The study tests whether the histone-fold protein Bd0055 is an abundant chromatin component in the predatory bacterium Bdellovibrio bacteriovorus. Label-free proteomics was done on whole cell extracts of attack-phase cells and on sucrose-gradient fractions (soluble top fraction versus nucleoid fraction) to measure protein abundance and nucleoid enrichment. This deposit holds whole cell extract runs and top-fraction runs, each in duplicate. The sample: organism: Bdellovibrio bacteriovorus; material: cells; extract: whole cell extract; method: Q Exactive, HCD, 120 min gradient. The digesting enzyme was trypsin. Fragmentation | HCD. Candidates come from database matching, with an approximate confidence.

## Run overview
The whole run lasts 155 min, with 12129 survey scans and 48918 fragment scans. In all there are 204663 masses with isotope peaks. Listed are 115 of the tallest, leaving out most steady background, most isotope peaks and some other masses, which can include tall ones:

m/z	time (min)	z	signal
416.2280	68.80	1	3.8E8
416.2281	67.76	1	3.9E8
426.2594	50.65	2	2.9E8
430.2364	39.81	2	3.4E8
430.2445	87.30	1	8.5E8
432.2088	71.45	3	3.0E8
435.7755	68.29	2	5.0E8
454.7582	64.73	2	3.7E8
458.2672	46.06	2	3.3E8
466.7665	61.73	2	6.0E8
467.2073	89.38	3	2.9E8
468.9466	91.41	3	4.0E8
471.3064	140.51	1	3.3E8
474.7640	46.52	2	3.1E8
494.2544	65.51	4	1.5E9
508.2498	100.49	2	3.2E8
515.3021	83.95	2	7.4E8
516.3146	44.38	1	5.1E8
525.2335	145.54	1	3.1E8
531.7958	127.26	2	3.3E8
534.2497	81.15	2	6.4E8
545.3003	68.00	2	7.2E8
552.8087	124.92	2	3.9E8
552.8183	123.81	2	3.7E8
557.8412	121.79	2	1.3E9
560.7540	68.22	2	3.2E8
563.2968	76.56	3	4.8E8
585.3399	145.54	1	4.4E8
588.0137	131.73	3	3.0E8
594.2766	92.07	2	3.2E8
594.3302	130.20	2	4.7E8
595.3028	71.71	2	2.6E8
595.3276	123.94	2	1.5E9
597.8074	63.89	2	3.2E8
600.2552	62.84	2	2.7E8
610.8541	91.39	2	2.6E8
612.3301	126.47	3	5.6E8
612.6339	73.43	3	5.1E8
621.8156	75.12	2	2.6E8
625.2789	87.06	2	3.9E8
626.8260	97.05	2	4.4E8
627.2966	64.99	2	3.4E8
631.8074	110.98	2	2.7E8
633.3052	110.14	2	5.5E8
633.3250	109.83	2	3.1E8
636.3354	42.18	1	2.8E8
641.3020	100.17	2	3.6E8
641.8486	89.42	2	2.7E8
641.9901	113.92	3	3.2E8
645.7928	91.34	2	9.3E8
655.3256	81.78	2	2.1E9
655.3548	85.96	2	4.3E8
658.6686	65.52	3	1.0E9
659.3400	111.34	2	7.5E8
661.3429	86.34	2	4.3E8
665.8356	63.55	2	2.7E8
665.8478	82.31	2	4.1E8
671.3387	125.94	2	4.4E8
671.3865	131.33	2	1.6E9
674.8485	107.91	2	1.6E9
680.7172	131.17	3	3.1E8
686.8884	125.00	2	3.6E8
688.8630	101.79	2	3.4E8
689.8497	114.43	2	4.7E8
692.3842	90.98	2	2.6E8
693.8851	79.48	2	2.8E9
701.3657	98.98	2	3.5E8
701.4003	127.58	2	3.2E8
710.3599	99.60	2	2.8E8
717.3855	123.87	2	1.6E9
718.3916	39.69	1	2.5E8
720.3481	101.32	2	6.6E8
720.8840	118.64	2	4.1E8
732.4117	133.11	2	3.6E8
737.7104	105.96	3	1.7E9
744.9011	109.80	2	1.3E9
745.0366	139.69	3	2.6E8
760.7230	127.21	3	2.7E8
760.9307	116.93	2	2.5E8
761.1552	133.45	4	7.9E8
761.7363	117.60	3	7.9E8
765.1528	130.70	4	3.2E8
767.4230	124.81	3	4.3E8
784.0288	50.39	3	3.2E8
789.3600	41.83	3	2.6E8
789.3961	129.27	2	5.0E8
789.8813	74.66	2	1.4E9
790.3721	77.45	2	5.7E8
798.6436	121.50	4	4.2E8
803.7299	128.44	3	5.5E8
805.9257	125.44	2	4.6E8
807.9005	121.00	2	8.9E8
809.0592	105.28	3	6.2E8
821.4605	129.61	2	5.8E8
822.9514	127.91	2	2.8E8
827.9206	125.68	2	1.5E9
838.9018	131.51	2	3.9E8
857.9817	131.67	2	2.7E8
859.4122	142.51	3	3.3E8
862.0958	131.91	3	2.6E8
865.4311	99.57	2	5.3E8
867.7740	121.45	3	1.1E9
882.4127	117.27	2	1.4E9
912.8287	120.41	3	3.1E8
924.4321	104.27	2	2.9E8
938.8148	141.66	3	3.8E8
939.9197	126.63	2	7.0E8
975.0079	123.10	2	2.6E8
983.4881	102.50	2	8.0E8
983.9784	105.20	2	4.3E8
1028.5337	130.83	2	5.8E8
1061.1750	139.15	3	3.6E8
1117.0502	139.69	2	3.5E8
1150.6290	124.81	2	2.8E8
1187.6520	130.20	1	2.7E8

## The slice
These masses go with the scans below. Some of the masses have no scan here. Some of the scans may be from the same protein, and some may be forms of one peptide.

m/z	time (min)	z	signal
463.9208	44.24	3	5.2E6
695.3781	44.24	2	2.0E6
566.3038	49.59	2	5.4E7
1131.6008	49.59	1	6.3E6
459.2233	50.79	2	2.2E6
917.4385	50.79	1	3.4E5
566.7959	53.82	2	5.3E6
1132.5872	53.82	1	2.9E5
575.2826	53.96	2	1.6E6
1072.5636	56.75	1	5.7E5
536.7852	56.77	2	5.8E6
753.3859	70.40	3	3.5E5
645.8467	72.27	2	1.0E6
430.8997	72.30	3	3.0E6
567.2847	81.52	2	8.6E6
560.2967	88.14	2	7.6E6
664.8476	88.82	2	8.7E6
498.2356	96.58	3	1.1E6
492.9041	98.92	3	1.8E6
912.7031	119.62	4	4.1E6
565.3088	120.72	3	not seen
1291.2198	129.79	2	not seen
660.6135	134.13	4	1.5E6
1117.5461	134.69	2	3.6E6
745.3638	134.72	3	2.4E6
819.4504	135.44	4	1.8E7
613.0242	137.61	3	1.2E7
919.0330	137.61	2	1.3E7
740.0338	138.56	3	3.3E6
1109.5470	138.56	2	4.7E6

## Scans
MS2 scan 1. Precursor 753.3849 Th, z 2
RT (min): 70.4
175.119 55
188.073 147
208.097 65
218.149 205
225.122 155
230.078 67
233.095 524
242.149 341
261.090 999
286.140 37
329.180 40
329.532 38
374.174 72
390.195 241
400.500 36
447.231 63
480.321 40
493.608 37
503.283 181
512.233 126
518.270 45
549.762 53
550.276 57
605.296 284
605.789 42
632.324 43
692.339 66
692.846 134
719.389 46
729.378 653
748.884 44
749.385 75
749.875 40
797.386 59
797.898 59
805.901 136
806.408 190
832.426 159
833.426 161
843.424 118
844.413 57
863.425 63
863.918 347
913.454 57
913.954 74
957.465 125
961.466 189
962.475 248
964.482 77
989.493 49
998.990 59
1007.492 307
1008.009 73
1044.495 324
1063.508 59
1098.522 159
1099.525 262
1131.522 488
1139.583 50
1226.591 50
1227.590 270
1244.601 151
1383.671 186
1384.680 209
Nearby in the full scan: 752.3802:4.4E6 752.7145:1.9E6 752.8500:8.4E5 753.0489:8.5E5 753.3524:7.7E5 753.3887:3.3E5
Ion assignments: nothing assigned
Assignment: no peptide assigned
Part of the spectrum fits: MEISSNNPELGDAK/2 at m/z 752.85, with 218.149 -> y2, 261.090 -> b2, 374.174 -> b3, 390.195 -> y4, 503.283 -> y5, 632.324 -> y6, 729.378 -> y7, 843.424 -> y8, 957.465 -> y9, 1044.495 -> y10, 1131.522 -> y11

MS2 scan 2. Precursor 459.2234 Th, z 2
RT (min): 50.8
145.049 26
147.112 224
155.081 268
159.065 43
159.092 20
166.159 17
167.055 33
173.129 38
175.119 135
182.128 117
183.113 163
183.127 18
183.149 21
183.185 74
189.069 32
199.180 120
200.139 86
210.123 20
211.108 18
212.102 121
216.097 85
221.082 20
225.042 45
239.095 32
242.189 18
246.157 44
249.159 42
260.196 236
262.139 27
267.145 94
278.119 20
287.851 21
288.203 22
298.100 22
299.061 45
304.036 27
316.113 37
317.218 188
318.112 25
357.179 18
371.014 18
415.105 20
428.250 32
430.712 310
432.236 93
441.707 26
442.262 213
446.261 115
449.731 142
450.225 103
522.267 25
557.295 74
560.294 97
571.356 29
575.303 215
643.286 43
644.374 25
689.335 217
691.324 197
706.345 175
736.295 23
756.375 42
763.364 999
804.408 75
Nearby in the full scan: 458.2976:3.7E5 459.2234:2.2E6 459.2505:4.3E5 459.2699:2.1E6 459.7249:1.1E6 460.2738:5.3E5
Ion assignments: 147.112 -> y1, 260.196 -> y2, 317.218 -> y3, 446.261 -> y4, 575.303 -> y5, 706.345 -> y6, 763.364 -> y7, 430.712 -> y8++, 155.081 -> b2, 212.102 -> b3, 428.250 -> y4-H2O, 557.295 -> y5-H2O, 189.069 -> int(GM), 316.113 -> int(EEG), 318.112 -> int(GME)
Assignment: GPGMEEGLK (0.99)
From: 2-dehydro-3-deoxyphosphooctonate aldolase (kdsA, P61653)
Probably mixed in: QVEQWAR/2 at m/z 458.73, with 175.119 -> y1, 246.157 -> y2, 357.179 -> b3, 432.236 -> y3, 560.294 -> y4, 689.335 -> y5

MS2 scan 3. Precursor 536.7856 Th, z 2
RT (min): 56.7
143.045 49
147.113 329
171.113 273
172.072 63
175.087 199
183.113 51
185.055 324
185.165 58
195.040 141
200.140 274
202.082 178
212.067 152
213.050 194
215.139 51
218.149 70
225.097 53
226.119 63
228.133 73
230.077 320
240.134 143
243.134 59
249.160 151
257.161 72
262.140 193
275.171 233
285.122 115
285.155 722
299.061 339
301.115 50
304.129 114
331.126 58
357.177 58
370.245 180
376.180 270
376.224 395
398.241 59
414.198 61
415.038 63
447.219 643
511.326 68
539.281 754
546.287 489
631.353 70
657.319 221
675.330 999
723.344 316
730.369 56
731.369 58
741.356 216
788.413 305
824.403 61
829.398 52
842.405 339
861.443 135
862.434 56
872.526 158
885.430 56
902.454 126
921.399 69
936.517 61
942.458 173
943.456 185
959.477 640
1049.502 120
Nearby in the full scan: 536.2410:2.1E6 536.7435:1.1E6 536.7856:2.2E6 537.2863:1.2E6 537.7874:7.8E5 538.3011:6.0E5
Ion assignments: 147.113 -> y1, 262.140 -> y2, 376.180 -> y3, 447.219 -> y4, 546.287 -> y5, 675.330 -> y6, 788.413 -> y7, 902.454 -> y8, 959.477 -> y9, 171.113 -> b2, 285.155 -> b3, 398.241 -> b4, 657.319 -> y6-H2O, 885.430 -> y8-NH3, 942.458 -> y9-NH3, 257.161 -> a3, 370.245 -> a4, 172.072 -> int(GN), 200.140 -> int(NI-CO), 202.082 -> int(ND-CO), 215.139 -> int(IE-CO), 228.133 -> int(NI), 230.077 -> int(ND), 243.134 -> int(IE), 301.115 -> int(AND), 357.177 -> int(NIE), 414.198 -> int(GNIE), 943.456 -> y9-NH3 isotope
Assignment: IGNIEVANDK (0.99)
From: 2-dehydro-3-deoxyphosphooctonate aldolase (kdsA, P61653)

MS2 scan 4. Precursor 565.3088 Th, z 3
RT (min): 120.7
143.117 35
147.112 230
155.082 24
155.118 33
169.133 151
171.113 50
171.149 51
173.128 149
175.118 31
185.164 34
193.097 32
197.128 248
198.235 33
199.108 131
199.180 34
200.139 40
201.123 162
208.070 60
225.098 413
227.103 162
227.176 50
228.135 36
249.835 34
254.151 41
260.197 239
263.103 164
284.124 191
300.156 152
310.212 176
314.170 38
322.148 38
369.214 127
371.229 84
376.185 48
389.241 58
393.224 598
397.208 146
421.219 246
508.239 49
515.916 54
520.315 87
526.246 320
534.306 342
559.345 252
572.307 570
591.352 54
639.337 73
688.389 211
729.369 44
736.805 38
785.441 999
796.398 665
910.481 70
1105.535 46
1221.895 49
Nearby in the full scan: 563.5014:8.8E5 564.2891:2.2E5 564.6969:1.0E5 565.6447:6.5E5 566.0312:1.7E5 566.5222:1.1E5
Ion assignments: 147.112 -> y1, 260.197 -> y2, 389.241 -> y3, 559.345 -> y5, 688.389 -> y6, 785.441 -> y7, 393.224 -> y7++, 225.098 -> b2, 322.148 -> b3, 421.219 -> b4, 534.306 -> b5, 796.398 -> b7, 371.229 -> y3-H2O, 572.307 -> y10-NH3++, 143.117 -> int(GI-CO), 169.133 -> int(PV-CO), 171.113 -> int(GI), 197.128 -> int(PV), 199.108 -> int(PE-CO), 227.103 -> int(PE), 263.103 -> int(FD), 284.124 -> int(PEG), 300.156 -> int(EGI), 310.212 -> int(PVI), 376.185 -> int(IFD), 397.208 -> int(IPEG), 639.337 -> int(PEGIEI)
Assignment: SHPVIFDIPEGIEIK (0.99)
From: Large ribosomal subunit protein uL6 (rplF, Q6MJ27)

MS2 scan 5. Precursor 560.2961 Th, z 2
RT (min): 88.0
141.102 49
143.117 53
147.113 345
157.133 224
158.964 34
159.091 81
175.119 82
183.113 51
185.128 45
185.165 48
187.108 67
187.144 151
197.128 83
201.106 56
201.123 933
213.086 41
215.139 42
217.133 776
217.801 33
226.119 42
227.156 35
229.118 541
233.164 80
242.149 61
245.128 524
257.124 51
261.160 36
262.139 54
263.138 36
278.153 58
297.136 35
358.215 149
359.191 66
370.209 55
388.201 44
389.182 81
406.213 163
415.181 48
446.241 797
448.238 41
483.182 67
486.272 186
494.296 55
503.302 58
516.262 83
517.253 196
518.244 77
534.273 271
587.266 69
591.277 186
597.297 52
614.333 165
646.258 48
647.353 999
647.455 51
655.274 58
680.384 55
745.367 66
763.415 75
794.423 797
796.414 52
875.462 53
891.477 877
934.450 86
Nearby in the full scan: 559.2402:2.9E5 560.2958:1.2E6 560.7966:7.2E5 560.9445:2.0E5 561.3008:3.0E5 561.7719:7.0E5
Ion assignments: 147.113 -> y1, 278.153 -> y2, 406.213 -> y3, 534.273 -> y4, 647.353 -> y5, 794.423 -> y6, 891.477 -> y7, 446.241 -> y7++, 229.118 -> b2, 388.201 -> y3-H2O, 389.182 -> y3-NH3, 516.262 -> y4-H2O, 201.123 -> a2, 217.133 -> int(PF-CO), 233.164 -> int(FL-CO), 242.149 -> int(LQ), 245.128 -> int(PF), 257.124 -> int(QQ), 261.160 -> int(FL), 358.215 -> int(PFL), 370.209 -> int(LQQ), 486.272 -> int(PFLQ), 614.333 -> int(PFLQQ), 745.367 -> int(PFLQQM)
Assignment: VEPFLQQMK (0.99)
From: 2-dehydro-3-deoxyphosphooctonate aldolase (kdsA, P61653)

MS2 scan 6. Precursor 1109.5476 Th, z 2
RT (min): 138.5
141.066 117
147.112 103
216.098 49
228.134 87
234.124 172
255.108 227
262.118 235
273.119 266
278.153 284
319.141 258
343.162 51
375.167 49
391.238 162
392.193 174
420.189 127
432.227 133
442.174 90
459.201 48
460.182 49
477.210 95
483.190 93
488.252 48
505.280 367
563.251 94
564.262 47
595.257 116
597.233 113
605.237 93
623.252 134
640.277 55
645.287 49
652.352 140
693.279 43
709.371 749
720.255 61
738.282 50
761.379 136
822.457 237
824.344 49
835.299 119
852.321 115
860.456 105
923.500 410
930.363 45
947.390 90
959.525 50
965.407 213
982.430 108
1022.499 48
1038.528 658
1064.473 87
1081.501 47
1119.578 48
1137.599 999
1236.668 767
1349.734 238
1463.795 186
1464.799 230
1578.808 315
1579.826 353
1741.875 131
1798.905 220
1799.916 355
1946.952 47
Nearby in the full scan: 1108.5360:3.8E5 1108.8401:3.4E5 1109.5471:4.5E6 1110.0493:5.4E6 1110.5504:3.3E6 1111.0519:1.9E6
Ion assignments: 147.112 -> y1, 278.153 -> y2, 391.238 -> y3, 505.280 -> y4, 652.352 -> y5, 709.371 -> y6, 822.457 -> y7, 923.500 -> y8, 1038.528 -> y9, 1137.599 -> y10, 1236.668 -> y11, 1349.734 -> y12, 1463.795 -> y13, 1578.808 -> y14, 1741.875 -> y15, 1798.905 -> y16, 273.119 -> b3, 420.189 -> b4, 477.210 -> b5, 640.277 -> b6, 982.430 -> b9, 1081.501 -> b10, 488.252 -> y4-NH3, 1119.578 -> y10-H2O, 141.066 -> b2-H2O, 255.108 -> b3-H2O, 459.201 -> b5-H2O, 460.182 -> b5-NH3, 623.252 -> b6-NH3, 738.282 -> b7-NH3, 852.321 -> b8-NH3, 965.407 -> b9-NH3, 1064.473 -> b10-NH3, 392.193 -> a4, 216.098 -> int(TN), 228.134 -> int(NL), 234.124 -> int(NF-CO), 262.118 -> int(NF), 319.141 -> int(NFG), 343.162 -> int(DNL), 432.227 -> int(LGFN), 483.190 -> int(FGYD), 1464.799 -> y13 isotope, 1799.916 -> y16 isotope
Assignment: GTNFGYDNLVVDTLGFNIMK (0.99)
From: 2-dehydro-3-deoxyphosphooctonate aldolase (kdsA, P61653)

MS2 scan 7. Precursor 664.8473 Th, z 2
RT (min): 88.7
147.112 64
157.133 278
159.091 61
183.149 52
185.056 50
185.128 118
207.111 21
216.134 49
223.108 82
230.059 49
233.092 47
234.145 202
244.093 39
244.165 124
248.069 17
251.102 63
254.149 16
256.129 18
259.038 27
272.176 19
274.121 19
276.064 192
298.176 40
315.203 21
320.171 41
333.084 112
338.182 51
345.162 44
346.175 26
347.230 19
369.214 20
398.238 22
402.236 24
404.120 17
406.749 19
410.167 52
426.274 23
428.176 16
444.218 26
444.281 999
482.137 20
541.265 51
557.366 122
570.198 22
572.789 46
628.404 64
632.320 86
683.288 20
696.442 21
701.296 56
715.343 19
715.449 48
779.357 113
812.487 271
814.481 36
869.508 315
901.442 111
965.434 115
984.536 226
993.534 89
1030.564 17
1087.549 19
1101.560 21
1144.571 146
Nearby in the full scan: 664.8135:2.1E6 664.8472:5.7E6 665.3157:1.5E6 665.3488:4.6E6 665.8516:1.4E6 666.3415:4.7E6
Ion assignments: 147.112 -> y1, 234.145 -> y2, 347.230 -> y3, 444.281 -> y4, 557.366 -> y5, 628.404 -> y6, 812.487 -> y8, 406.749 -> y8++, 869.508 -> y9, 984.536 -> y10, 1144.571 -> y11, 572.789 -> y11++, 185.128 -> b2, 345.162 -> b3, 701.296 -> b7, 216.134 -> y2-H2O, 426.274 -> y4-H2O, 398.238 -> y8-NH3++, 683.288 -> b7-H2O, 157.133 -> a2, 248.069 -> int(C(+57.02)D-CO), 256.129 -> int(PSA), 274.121 -> int(LC(+57.02)), 276.064 -> int(C(+57.02)D), 298.176 -> int(PLS), 333.084 -> int(C(+57.02)DG), 369.214 -> int(PSAL)
Assignment: ALC(+57.02)DGPSALPLSK (0.99)
From: 2-dehydro-3-deoxyphosphooctonate aldolase (kdsA, P61653)

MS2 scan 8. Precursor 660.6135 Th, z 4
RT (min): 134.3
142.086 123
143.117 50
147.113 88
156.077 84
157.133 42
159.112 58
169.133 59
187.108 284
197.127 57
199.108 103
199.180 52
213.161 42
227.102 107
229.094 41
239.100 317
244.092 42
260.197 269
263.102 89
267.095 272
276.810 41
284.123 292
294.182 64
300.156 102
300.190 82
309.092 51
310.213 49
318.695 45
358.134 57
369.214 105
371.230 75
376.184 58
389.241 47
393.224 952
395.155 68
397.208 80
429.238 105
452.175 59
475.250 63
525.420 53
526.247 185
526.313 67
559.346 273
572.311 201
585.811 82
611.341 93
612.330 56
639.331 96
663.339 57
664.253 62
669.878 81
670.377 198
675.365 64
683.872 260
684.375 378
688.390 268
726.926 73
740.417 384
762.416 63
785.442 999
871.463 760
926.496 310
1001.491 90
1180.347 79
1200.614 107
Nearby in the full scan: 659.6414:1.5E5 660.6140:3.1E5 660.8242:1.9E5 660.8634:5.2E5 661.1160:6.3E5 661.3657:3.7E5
Relative to scan 4, this peptide measures about 945.52 Da heavier. Recurring here: scan 4's y1, y2, y3, y5, y6, y7 and y7++.
Ion assignments: 147.113 -> y1, 260.197 -> y2, 389.241 -> y3, 559.346 -> y5, 688.390 -> y6, 785.442 -> y7, 393.224 -> y7++, 300.190 -> b2, 429.238 -> b3, 585.811 -> b10++, 683.872 -> b12++, 740.417 -> b13++, 871.463 -> b15++, 371.230 -> y3-H2O, 670.377 -> y6-H2O, 142.086 -> b2-NH3++, 611.341 -> b5-H2O, 612.330 -> b5-NH3, 675.365 -> b12-NH3++, 159.112 -> a1, 169.133 -> int(PV-CO), 197.127 -> int(PV), 199.108 -> int(PE-CO), 213.161 -> int(VI), 227.102 -> int(PE), 263.102 -> int(FD), 284.123 -> int(PEG), 300.156 -> int(EGI), 310.213 -> int(PVI), 376.184 -> int(IFD), 397.208 -> int(IPEG), 572.311 -> int(PVIFD), 639.331 -> int(PEGIEI), 684.375 -> b12++ isotope
Assignment: K(+58.01)LELSLGFSHPVIFDIPEGIEIK (0.75); alternatively other (0.25)
From: Large ribosomal subunit protein uL6 (rplF, Q6MJ27), if the peptide is right

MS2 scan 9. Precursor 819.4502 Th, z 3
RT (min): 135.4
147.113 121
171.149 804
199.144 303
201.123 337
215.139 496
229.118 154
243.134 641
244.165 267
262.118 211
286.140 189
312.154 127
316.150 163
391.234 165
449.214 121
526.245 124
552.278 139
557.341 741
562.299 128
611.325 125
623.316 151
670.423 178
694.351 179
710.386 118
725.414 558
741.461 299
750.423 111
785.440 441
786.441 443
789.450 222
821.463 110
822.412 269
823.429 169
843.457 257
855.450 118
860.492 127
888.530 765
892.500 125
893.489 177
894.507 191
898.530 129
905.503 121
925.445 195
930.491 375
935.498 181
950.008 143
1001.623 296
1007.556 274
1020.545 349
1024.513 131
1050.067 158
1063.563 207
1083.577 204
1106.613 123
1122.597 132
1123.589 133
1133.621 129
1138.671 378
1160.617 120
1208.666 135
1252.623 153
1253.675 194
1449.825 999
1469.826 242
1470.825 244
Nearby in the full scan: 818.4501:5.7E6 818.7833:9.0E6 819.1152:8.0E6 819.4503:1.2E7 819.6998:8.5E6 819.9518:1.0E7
Ion assignments: 147.113 -> y1, 785.440 -> y7, 898.530 -> y8, 1160.617 -> y10, 1469.826 -> y13, 243.134 -> b2, 1063.563 -> b10-H2O, 215.139 -> a2, 786.441 -> y7 isotope, 1470.825 -> y13 isotope
Assignment: LELSLGFSHPVIFDIPEGIEIK isolated at M+3 (0.75); alternatively other (0.25)
From: Large ribosomal subunit protein uL6 (rplF, Q6MJ27), if the peptide is right

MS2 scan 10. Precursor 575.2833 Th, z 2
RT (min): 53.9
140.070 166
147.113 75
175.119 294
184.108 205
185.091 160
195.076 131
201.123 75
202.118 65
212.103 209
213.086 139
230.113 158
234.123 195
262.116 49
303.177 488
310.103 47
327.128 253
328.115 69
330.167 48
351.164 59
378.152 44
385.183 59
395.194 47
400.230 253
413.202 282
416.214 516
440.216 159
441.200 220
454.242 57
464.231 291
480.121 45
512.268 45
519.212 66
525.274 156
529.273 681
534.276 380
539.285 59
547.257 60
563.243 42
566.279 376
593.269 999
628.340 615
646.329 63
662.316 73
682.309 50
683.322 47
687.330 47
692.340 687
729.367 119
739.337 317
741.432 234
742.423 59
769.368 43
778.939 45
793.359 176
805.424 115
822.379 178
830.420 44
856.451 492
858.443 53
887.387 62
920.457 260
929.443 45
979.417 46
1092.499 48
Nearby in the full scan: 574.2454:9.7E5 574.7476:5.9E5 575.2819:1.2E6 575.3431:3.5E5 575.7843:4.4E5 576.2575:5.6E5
Ion assignments: 175.119 -> y1, 464.231 -> y4, 593.269 -> y5, 692.340 -> y6, 805.424 -> y7, 920.457 -> y8, 230.113 -> b2, 400.230 -> y4-CH4SO, 529.273 -> y5-CH4SO, 628.340 -> y6-CH4SO, 856.451 -> y8-CH4SO, 212.103 -> b2-H2O, 213.086 -> b2-NH3, 327.128 -> b3-H2O, 328.115 -> b3-NH3, 440.216 -> b4-H2O, 441.200 -> b4-NH3, 539.285 -> b5-H2O, 887.387 -> b8-NH3, 202.118 -> a2, 566.279 -> parent-H2O++, 330.167 -> int(TDL)
Assignment: QTDLVEAM(+15.99)AR (0.99)
From: 2-dehydro-3-deoxyphosphooctonate aldolase (kdsA, P61653)

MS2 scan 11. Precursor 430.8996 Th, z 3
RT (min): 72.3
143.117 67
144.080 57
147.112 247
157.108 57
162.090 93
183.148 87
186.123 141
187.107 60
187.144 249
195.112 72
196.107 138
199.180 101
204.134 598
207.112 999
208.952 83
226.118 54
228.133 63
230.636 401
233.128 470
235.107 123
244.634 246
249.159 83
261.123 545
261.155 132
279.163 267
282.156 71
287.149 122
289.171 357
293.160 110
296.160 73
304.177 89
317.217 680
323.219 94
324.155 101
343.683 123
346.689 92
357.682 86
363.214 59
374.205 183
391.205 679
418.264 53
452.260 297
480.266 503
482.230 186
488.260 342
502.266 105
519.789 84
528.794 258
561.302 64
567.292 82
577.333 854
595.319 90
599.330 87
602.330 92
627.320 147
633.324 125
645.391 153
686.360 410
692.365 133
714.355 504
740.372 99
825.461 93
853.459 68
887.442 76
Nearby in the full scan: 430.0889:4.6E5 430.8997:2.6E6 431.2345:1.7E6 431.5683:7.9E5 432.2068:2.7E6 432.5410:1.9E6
Ion assignments: 147.112 -> y1, 204.134 -> y2, 317.217 -> y3, 577.333 -> y5, 289.171 -> y5++, 528.794 -> y9++, 602.330 -> y10++, 235.107 -> b2, 391.205 -> b3, 196.107 -> b3++, 488.260 -> b4, 244.634 -> b4++, 293.160 -> b5++, 714.355 -> b6, 357.682 -> b6++, 186.123 -> y2-H2O, 187.107 -> y2-NH3, 519.789 -> y9-H2O++, 207.112 -> a2, 363.214 -> a3, 686.360 -> a6, 195.112 -> int(PP), 233.128 -> int(PY-CO), 261.123 -> int(PY), 304.177 -> int(FR), 324.155 -> int(PPE), 374.205 -> int(PYL)
Assignment: SFRPPEPYLGK (0.99)
From: Large ribosomal subunit protein uL6 (rplF, Q6MJ27)

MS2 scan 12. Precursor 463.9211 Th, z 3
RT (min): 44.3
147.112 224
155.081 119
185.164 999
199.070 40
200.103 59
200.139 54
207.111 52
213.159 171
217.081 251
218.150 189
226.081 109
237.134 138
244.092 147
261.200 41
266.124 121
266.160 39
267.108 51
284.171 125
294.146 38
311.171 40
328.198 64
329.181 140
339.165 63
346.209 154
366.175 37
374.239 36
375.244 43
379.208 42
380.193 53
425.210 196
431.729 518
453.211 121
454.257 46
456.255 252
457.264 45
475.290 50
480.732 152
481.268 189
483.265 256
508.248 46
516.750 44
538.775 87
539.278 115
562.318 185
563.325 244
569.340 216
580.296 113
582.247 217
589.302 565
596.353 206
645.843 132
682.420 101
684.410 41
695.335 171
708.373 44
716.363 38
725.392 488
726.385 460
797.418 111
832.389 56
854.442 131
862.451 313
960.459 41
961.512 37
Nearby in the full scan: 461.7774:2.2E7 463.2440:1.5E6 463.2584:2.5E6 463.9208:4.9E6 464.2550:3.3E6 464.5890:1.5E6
Ion assignments: 147.112 -> y1, 218.150 -> y2, 346.209 -> y3, 483.265 -> y4, 596.353 -> y5, 725.392 -> y6, 862.451 -> y7, 431.729 -> y7++, 961.512 -> y8, 481.268 -> y8++, 538.775 -> y9++, 589.302 -> y10++, 645.843 -> y11++, 213.159 -> b2, 200.139 -> y2-H2O, 328.198 -> y3-H2O, 329.181 -> y3-NH3, 708.373 -> y6-NH3, 580.296 -> y10-H2O++, 185.164 -> a2, 199.070 -> int(TD-H2O), 200.103 -> int(QA), 217.081 -> int(TD), 237.134 -> int(VH), 266.124 -> int(HQ), 267.108 -> int(HE), 366.175 -> int(VHE), 379.208 -> int(IHQ), 380.193 -> int(HEI), 453.211 -> int(TDVH), 508.248 -> int(EIHQ), 539.278 -> y9++ isotope
Assignment: VITDVHEIHQAK (0.99)
From: 2-dehydro-3-deoxyphosphooctonate aldolase (kdsA, P61653)

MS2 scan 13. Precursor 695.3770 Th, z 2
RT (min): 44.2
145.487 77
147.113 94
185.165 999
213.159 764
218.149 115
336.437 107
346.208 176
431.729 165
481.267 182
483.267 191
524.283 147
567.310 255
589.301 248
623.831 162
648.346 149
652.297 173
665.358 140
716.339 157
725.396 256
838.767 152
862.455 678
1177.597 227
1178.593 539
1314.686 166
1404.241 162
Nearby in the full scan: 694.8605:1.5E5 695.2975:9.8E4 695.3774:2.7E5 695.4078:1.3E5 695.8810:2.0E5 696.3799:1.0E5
Same neutral mass as scan 12, at another charge and at about the same time. Recurring here: scan 12's y2, y3, y4, y6, y7, y7++, y8++ and y10++.
Ion assignments: 147.113 -> y1, 218.149 -> y2, 346.208 -> y3, 483.267 -> y4, 725.396 -> y6, 862.455 -> y7, 431.729 -> y7++, 481.267 -> y8++, 1177.597 -> y10, 589.301 -> y10++, 213.159 -> b2, 665.358 -> b6, 185.165 -> a2
Assignment: VITDVHEIHQAK (0.99)
From: 2-dehydro-3-deoxyphosphooctonate aldolase (kdsA, P61653)

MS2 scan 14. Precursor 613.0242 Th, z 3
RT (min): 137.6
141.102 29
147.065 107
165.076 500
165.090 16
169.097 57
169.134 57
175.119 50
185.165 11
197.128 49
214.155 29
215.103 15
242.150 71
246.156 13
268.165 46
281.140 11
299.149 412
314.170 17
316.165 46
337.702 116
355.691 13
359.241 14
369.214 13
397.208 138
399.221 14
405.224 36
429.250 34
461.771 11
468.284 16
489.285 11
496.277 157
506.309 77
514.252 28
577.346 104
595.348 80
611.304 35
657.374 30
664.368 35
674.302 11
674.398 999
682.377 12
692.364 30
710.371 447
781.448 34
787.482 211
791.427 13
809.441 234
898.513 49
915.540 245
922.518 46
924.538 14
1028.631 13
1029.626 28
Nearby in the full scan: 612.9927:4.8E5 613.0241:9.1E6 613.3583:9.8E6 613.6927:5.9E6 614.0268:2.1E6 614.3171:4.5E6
Ion assignments: 175.119 -> y1, 246.156 -> y2, 359.241 -> y3, 506.309 -> y4, 577.346 -> y5, 674.398 -> y6, 337.702 -> y6++, 787.482 -> y7, 915.540 -> y8, 1028.631 -> y9, 197.128 -> b2, 268.165 -> b3, 397.208 -> b4, 496.277 -> b5, 595.348 -> b6, 710.371 -> b7, 809.441 -> b8, 922.518 -> b9, 489.285 -> y4-NH3, 657.374 -> y6-NH3, 898.513 -> y8-NH3, 692.364 -> b7-H2O, 791.427 -> b8-H2O, 169.134 -> a2, 369.214 -> a4, 468.284 -> a5, 682.377 -> a7, 781.448 -> a8, 141.102 -> int(PA-CO), 169.097 -> int(PA), 214.155 -> int(IQ-CO), 215.103 -> int(VD), 242.150 -> int(IQ), 314.170 -> int(VVD), 316.165 -> int(PAF), 399.221 -> int(VAEV), 429.250 -> int(LPAF)
Assignment: PVAEVVDVIQLPAFLAR (0.99)
From: 2-dehydro-3-deoxyphosphooctonate aldolase (kdsA, P61653)

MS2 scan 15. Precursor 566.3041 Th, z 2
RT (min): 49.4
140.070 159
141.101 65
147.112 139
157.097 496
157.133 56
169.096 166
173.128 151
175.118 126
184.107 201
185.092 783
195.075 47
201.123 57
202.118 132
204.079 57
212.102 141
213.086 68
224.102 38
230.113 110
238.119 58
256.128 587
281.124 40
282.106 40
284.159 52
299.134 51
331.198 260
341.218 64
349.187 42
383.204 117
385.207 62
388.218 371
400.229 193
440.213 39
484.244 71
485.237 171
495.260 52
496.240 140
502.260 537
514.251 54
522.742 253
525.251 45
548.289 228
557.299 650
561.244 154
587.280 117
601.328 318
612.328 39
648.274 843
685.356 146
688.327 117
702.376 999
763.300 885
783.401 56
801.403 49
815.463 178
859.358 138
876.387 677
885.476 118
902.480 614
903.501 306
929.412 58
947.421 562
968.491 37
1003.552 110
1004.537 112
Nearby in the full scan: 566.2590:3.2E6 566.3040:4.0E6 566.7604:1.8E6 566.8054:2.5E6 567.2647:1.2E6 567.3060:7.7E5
Ion assignments: 147.112 -> y1, 331.198 -> y3, 388.218 -> y4, 502.260 -> y5, 601.328 -> y6, 702.376 -> y7, 815.463 -> y8, 902.480 -> y9, 1003.552 -> y10, 230.113 -> b2, 801.403 -> b8, 484.244 -> y5-H2O, 485.237 -> y5-NH3, 685.356 -> y7-NH3, 885.476 -> y9-NH3, 212.102 -> b2-H2O, 213.086 -> b2-NH3, 299.134 -> b3-H2O, 514.251 -> b5-NH3, 612.328 -> b6-H2O, 783.401 -> b8-H2O, 202.118 -> a2, 557.299 -> parent-H2O++
Assignment: QTSLTVNGPSK (0.99)
From: Large ribosomal subunit protein uL6 (rplF, Q6MJ27)

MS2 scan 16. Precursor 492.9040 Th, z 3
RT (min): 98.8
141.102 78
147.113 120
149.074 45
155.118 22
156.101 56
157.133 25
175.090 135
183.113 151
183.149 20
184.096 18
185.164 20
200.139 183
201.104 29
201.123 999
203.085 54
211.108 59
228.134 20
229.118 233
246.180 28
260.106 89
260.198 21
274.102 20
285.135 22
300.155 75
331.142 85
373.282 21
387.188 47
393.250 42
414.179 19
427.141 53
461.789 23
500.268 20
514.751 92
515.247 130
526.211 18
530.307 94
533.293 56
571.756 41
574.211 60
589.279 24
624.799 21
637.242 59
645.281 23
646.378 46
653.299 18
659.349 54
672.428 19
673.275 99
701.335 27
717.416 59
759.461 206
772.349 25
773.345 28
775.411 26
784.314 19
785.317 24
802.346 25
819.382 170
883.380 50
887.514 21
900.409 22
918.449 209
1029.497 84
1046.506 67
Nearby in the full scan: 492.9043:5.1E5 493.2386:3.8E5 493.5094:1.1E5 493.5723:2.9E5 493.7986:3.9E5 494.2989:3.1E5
Ion assignments: 147.113 -> y1, 246.180 -> y2, 393.250 -> y3, 530.307 -> y4, 659.349 -> y5, 819.382 -> y6, 918.449 -> y7, 1046.506 -> y8, 589.279 -> y9++, 624.799 -> y10++, 229.118 -> b2, 300.155 -> b3, 802.346 -> y6-NH3, 514.751 -> y8-H2O++, 515.247 -> y8-NH3++, 211.108 -> b2-H2O, 201.123 -> a2, 175.090 -> int(AM-CO), 200.139 -> int(QV-CO), 203.085 -> int(AM), 228.134 -> int(QV), 260.106 -> int(MQ), 285.135 -> int(HF), 331.142 -> int(AMQ), 414.179 -> int(EHF), 427.141 -> int(C(+57.02)EH), 526.211 -> int(VC(+57.02)EH), 574.211 -> int(C(+57.02)EHF)
Assignment: DLAMQVC(+57.02)EHFVK (0.99)
From: 2-dehydro-3-deoxyphosphooctonate aldolase (kdsA, P61653)

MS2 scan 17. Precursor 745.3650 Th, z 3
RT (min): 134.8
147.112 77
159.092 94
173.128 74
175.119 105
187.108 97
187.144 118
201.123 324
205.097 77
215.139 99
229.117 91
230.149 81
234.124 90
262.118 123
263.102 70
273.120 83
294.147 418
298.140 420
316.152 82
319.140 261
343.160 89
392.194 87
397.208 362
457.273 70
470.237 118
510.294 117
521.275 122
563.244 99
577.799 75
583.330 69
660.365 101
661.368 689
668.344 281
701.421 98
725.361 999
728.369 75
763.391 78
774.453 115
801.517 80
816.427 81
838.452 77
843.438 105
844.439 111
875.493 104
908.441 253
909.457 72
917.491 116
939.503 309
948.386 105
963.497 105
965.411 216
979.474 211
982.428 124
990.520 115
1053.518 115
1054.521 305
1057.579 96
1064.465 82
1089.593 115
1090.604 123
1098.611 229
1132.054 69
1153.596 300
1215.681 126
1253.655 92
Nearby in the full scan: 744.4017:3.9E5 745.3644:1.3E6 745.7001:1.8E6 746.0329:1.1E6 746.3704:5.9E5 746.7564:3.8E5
Against scan 6, the neutral mass is about 15.99 Da heavier. The peaks in common include that scan's b3, b9 and y1. Shifted by that mass: that scan's y2 to 294.147, y4 to 521.275, y5 to 668.344, y6 to 725.361, y7 to 838.452.
Ion assignments: 147.112 -> y1, 294.147 -> y2, 521.275 -> y4, 668.344 -> y5, 725.361 -> y6, 838.452 -> y7, 939.503 -> y8, 1054.521 -> y9, 1153.596 -> y10, 273.120 -> b3, 982.428 -> b9, 230.149 -> y2-CH4SO, 661.368 -> y6-CH4SO, 774.453 -> y7-CH4SO, 875.493 -> y8-CH4SO, 990.520 -> y9-CH4SO, 1089.593 -> y10-CH4SO, 965.411 -> b9-NH3, 1064.465 -> b10-NH3, 298.140 -> int(VDT-H2O), 316.152 -> int(VDT), 319.140 -> int(NFG), 343.160 -> int(DNL), 1090.604 -> y10-CH4SO isotope
Assignment: GTNFGYDNLVVDTLGFNIM(+15.99)K (0.99)
From: 2-dehydro-3-deoxyphosphooctonate aldolase (kdsA, P61653)

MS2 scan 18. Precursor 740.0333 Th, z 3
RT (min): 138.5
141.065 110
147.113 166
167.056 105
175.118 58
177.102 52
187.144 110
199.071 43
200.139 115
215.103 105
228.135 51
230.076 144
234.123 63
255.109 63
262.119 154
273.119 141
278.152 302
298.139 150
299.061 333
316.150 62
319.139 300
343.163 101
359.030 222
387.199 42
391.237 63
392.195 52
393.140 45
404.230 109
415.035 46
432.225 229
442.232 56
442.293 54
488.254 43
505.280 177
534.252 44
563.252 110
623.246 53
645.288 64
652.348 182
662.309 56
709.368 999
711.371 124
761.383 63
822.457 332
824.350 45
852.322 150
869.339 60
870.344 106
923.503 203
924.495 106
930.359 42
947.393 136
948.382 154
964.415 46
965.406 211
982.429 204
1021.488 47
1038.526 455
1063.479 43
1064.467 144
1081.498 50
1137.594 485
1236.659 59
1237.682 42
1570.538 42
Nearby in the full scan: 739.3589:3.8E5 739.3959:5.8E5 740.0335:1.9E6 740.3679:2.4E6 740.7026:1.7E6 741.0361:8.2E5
Same neutral mass as scan 6, in a different charge state and at about the same time. The peaks in common include that scan's y4, y5, y6, y7, y8, y9, y10 and y11.
Ion assignments: 147.113 -> y1, 278.152 -> y2, 391.237 -> y3, 505.280 -> y4, 652.348 -> y5, 709.368 -> y6, 822.457 -> y7, 923.503 -> y8, 1038.526 -> y9, 1137.594 -> y10, 1236.659 -> y11, 273.119 -> b3, 869.339 -> b8, 982.429 -> b9, 1081.498 -> b10, 488.254 -> y4-NH3, 141.065 -> b2-H2O, 255.109 -> b3-H2O, 623.246 -> b6-NH3, 852.322 -> b8-NH3, 964.415 -> b9-H2O, 965.406 -> b9-NH3, 1063.479 -> b10-H2O, 1064.467 -> b10-NH3, 200.139 -> int(NL-CO), 215.103 -> int(VD), 228.135 -> int(NL), 230.076 -> int(DN), 234.123 -> int(NF-CO), 262.119 -> int(NF), 298.139 -> int(VDT-H2O), 316.150 -> int(VDT), 319.139 -> int(NFG), 343.163 -> int(DNL), 393.140 -> int(YDN), 432.225 -> int(LGFN), 442.232 -> int(DNLV)
Assignment: GTNFGYDNLVVDTLGFNIMK (0.99)
From: 2-dehydro-3-deoxyphosphooctonate aldolase (kdsA, P61653)

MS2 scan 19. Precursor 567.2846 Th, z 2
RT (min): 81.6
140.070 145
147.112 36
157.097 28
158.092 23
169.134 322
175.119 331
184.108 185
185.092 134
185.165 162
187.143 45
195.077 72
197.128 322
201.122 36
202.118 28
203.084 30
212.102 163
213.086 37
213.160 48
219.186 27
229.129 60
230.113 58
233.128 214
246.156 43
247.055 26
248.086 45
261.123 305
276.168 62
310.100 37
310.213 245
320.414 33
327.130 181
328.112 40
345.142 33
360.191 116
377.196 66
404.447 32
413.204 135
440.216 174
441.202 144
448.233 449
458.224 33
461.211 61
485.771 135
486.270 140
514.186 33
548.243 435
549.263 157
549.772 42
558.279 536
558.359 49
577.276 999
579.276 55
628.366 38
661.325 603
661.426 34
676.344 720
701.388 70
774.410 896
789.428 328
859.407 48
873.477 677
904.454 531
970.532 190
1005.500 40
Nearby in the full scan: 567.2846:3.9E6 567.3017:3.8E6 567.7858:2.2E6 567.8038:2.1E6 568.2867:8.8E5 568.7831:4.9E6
Against scan 10, the neutral mass is about 16.00 Da lighter. Shared peaks include that scan's b2 and y1. Moved by the same mass: scan 10's y4 to 448.233, y5 to 577.276, y6 to 676.344, y7 to 789.428, y8 to 904.454.
Ion assignments: 175.119 -> y1, 246.156 -> y2, 377.196 -> y3, 448.233 -> y4, 577.276 -> y5, 676.344 -> y6, 789.428 -> y7, 904.454 -> y8, 1005.500 -> y9, 230.113 -> b2, 345.142 -> b3, 458.224 -> b4, 158.092 -> y1-NH3, 229.129 -> y2-NH3, 212.102 -> b2-H2O, 213.086 -> b2-NH3, 327.130 -> b3-H2O, 328.112 -> b3-NH3, 440.216 -> b4-H2O, 441.202 -> b4-NH3, 202.118 -> a2, 558.279 -> parent-H2O++, 185.165 -> int(LV-CO), 203.084 -> int(AM), 213.160 -> int(LV)
Assignment: QTDLVEAMAR (0.99)
From: 2-dehydro-3-deoxyphosphooctonate aldolase (kdsA, P61653)

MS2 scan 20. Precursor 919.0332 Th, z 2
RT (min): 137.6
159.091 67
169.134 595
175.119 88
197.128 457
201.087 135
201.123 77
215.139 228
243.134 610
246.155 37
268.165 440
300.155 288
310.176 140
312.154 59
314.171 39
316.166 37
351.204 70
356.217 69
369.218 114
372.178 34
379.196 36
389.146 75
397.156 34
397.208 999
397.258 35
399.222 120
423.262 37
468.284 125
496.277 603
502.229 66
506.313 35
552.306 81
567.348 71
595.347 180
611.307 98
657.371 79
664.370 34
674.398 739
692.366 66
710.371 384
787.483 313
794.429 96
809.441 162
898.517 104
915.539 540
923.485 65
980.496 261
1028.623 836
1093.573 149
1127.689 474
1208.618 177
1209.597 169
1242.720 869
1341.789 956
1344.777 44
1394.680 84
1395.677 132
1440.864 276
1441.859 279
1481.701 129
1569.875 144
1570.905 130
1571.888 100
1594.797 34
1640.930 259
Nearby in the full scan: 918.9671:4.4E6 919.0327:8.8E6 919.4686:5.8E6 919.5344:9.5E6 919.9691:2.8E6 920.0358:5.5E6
The same neutral mass as scan 14, in a different charge state and at about the same time. The peaks in common include scan 14's b8, y1, y2, y4, y6, y7, y8 and y9.
Ion assignments: 175.119 -> y1, 246.155 -> y2, 506.313 -> y4, 674.398 -> y6, 787.483 -> y7, 915.539 -> y8, 1028.623 -> y9, 1127.689 -> y10, 1242.720 -> y11, 1341.789 -> y12, 1440.864 -> y13, 1640.930 -> y15, 197.128 -> b2, 268.165 -> b3, 397.208 -> b4, 496.277 -> b5, 595.347 -> b6, 710.371 -> b7, 809.441 -> b8, 657.371 -> y6-NH3, 898.517 -> y8-NH3, 379.196 -> b4-H2O, 692.366 -> b7-H2O, 169.134 -> a2, 468.284 -> a5, 567.348 -> a6, 201.087 -> int(AE), 300.155 -> int(VAE), 314.171 -> int(VVD), 316.166 -> int(PAF), 399.222 -> int(VAEV), 1441.859 -> y13 isotope
Assignment: PVAEVVDVIQLPAFLAR (0.99)
From: 2-dehydro-3-deoxyphosphooctonate aldolase (kdsA, P61653)

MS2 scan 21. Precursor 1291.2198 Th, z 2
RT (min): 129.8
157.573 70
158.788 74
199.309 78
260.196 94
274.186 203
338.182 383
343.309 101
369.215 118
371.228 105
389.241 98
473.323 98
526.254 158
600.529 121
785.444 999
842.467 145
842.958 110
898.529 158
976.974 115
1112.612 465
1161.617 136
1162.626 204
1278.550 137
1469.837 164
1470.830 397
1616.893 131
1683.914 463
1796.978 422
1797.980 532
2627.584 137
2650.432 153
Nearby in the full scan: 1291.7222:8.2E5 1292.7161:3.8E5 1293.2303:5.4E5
Compared with scan 4, this peptide measures about 887.52 Da heavier. The peaks in common include scan 4's y2, y3 and y7. Moved by the same mass: scan 4's b2 to 1112.612 (b10 here), b7 to 1683.914 (b15 here).
Ion assignments: 260.196 -> y2, 389.241 -> y3, 785.444 -> y7, 898.529 -> y8, 1469.837 -> y13, 371.228 -> b3, 1112.612 -> b10, 1683.914 -> b15, 842.467 -> b15++, 1796.978 -> b16, 1161.617 -> b21++, 526.254 -> int(PEGIE), 1797.980 -> b16 isotope
Assignment: KLELSLGFSHPVIFDIPEGIEIK (0.90)
From: Large ribosomal subunit protein uL6 (rplF, Q6MJ27)

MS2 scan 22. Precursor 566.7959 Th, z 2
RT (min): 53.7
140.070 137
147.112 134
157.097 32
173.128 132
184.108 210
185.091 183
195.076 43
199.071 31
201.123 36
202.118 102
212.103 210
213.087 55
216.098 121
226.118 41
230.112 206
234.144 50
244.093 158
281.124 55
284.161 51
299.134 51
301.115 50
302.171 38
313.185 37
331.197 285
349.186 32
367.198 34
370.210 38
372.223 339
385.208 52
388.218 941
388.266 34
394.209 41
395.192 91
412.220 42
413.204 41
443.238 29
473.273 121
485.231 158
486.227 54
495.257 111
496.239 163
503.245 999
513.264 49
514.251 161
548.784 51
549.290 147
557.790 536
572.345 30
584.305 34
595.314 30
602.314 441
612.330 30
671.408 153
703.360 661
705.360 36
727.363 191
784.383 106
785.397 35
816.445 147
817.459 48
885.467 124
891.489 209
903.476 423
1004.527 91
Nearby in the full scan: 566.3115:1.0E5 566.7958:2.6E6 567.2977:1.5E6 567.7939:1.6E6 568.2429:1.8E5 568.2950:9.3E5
Compared with scan 15, the neutral mass is about 0.98 Da heavier. Recurring here: scan 15's b2, y1, y3 and y4. Moved by the same mass: scan 15's y5 to 503.245, y6 to 602.314, y7 to 703.360, y8 to 816.445, y9 to 903.476.
Ion assignments: 147.112 -> y1, 234.144 -> y2, 331.197 -> y3, 388.218 -> y4, 503.245 -> y5, 602.314 -> y6, 703.360 -> y7, 816.445 -> y8, 903.476 -> y9, 1004.527 -> y10, 230.112 -> b2, 313.185 -> y3-H2O, 370.210 -> y4-H2O, 485.231 -> y5-H2O, 584.305 -> y6-H2O, 885.467 -> y9-H2O, 443.238 -> y9-H2O++, 212.103 -> b2-H2O, 213.087 -> b2-NH3, 299.134 -> b3-H2O, 412.220 -> b4-H2O, 413.204 -> b4-NH3, 513.264 -> b5-H2O, 514.251 -> b5-NH3, 612.330 -> b6-H2O, 727.363 -> b7-H2O, 784.383 -> b8-H2O, 202.118 -> a2, 557.790 -> parent-H2O++, 157.097 -> int(PS-CO), 173.128 -> int(SL-CO), 185.091 -> int(PS), 201.123 -> int(SL), 284.161 -> int(TSL-H2O), 302.171 -> int(TSL)
Assignment: QTSLTVN(+0.98)GPSK (0.99)
From: Large ribosomal subunit protein uL6 (rplF, Q6MJ27)

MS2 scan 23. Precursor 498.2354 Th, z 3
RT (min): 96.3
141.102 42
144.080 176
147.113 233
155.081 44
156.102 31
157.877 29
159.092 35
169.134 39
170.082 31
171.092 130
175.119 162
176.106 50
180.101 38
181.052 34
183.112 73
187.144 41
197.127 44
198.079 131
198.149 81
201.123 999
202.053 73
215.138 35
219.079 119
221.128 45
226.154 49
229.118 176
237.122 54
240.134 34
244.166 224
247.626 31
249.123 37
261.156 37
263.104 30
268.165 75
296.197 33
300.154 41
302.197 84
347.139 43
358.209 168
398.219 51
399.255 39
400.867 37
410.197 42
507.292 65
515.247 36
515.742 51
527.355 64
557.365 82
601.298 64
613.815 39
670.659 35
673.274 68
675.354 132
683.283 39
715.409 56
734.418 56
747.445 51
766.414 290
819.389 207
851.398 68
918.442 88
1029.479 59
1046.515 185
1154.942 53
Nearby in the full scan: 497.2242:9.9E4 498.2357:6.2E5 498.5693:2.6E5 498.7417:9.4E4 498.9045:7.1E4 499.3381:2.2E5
Compared with scan 16, this peptide measures about 15.99 Da heavier. Recurring here: scan 16's b2, b3, y1, y6, y7 and y8.
Ion assignments: 147.113 -> y1, 197.127 -> y3++, 819.389 -> y6, 410.197 -> y6++, 918.442 -> y7, 1046.515 -> y8, 229.118 -> b2, 300.154 -> b3, 1029.479 -> y8-NH3, 515.247 -> y8-NH3++, 201.123 -> a2, 347.139 -> int(AM(+15.99)Q)
Assignment: DLAM(+15.99)QVC(+57.02)EHFVK (0.99)
From: 2-dehydro-3-deoxyphosphooctonate aldolase (kdsA, P61653)

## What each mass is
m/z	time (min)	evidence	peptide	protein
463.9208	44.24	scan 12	VITDVHEIHQAK	kdsA
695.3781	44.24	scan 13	VITDVHEIHQAK	kdsA
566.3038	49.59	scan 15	QTSLTVNGPSK	rplF
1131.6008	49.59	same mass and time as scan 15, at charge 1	QTSLTVNGPSK	rplF
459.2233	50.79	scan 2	GPGMEEGLK	kdsA
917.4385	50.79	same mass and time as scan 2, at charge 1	GPGMEEGLK	kdsA
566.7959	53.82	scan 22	QTSLTVN(+0.98)GPSK	rplF
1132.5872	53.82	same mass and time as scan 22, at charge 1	QTSLTVN(+0.98)GPSK	rplF
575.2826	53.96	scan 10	QTDLVEAM(+15.99)AR	kdsA
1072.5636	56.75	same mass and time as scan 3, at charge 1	IGNIEVANDK	kdsA
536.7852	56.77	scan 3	IGNIEVANDK	kdsA
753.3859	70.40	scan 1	not assigned	-
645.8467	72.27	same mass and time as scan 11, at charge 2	SFRPPEPYLGK	rplF
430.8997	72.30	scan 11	SFRPPEPYLGK	rplF
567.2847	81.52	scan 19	QTDLVEAMAR	kdsA
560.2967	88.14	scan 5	VEPFLQQMK	kdsA
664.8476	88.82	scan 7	ALC(+57.02)DGPSALPLSK	kdsA
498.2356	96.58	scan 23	DLAM(+15.99)QVC(+57.02)EHFVK	kdsA
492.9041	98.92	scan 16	DLAMQVC(+57.02)EHFVK	kdsA
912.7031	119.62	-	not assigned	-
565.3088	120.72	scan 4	SHPVIFDIPEGIEIK	rplF
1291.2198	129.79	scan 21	KLELSLGFSHPVIFDIPEGIEIK	rplF
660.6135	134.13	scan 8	K(+58.01)LELSLGFSHPVIFDIPEGIEIK (uncertain)	rplF, if the peptide is right
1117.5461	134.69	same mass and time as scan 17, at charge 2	GTNFGYDNLVVDTLGFNIM(+15.99)K	kdsA
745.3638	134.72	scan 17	GTNFGYDNLVVDTLGFNIM(+15.99)K	kdsA
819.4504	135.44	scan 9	LELSLGFSHPVIFDIPEGIEIK isolated at M+3 (uncertain)	rplF, if the peptide is right
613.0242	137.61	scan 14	PVAEVVDVIQLPAFLAR	kdsA
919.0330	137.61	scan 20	PVAEVVDVIQLPAFLAR	kdsA
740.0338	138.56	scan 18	GTNFGYDNLVVDTLGFNIMK	kdsA
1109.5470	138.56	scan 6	GTNFGYDNLVVDTLGFNIMK	kdsA

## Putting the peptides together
- Scans 2, 3, 5, 6, 7, 10, 12, 13, 14, 16, 17, 18, 19, 20 and 23: 9 peptides of 2-dehydro-3-deoxyphosphooctonate aldolase (kdsA, P61653). These scans cover residues 12-21, 36-47, 75-83, 96-134, 173-192 and 251-272 of its 288 residues.
- Scans 4, 11, 15, 21 and 22: 4 peptides of Large ribosomal subunit protein uL6 (rplF, Q6MJ27). These scans cover residues 103-125, 129-139 and 151-161 of its 180 residues. Scans 8 and 9 may belong here too.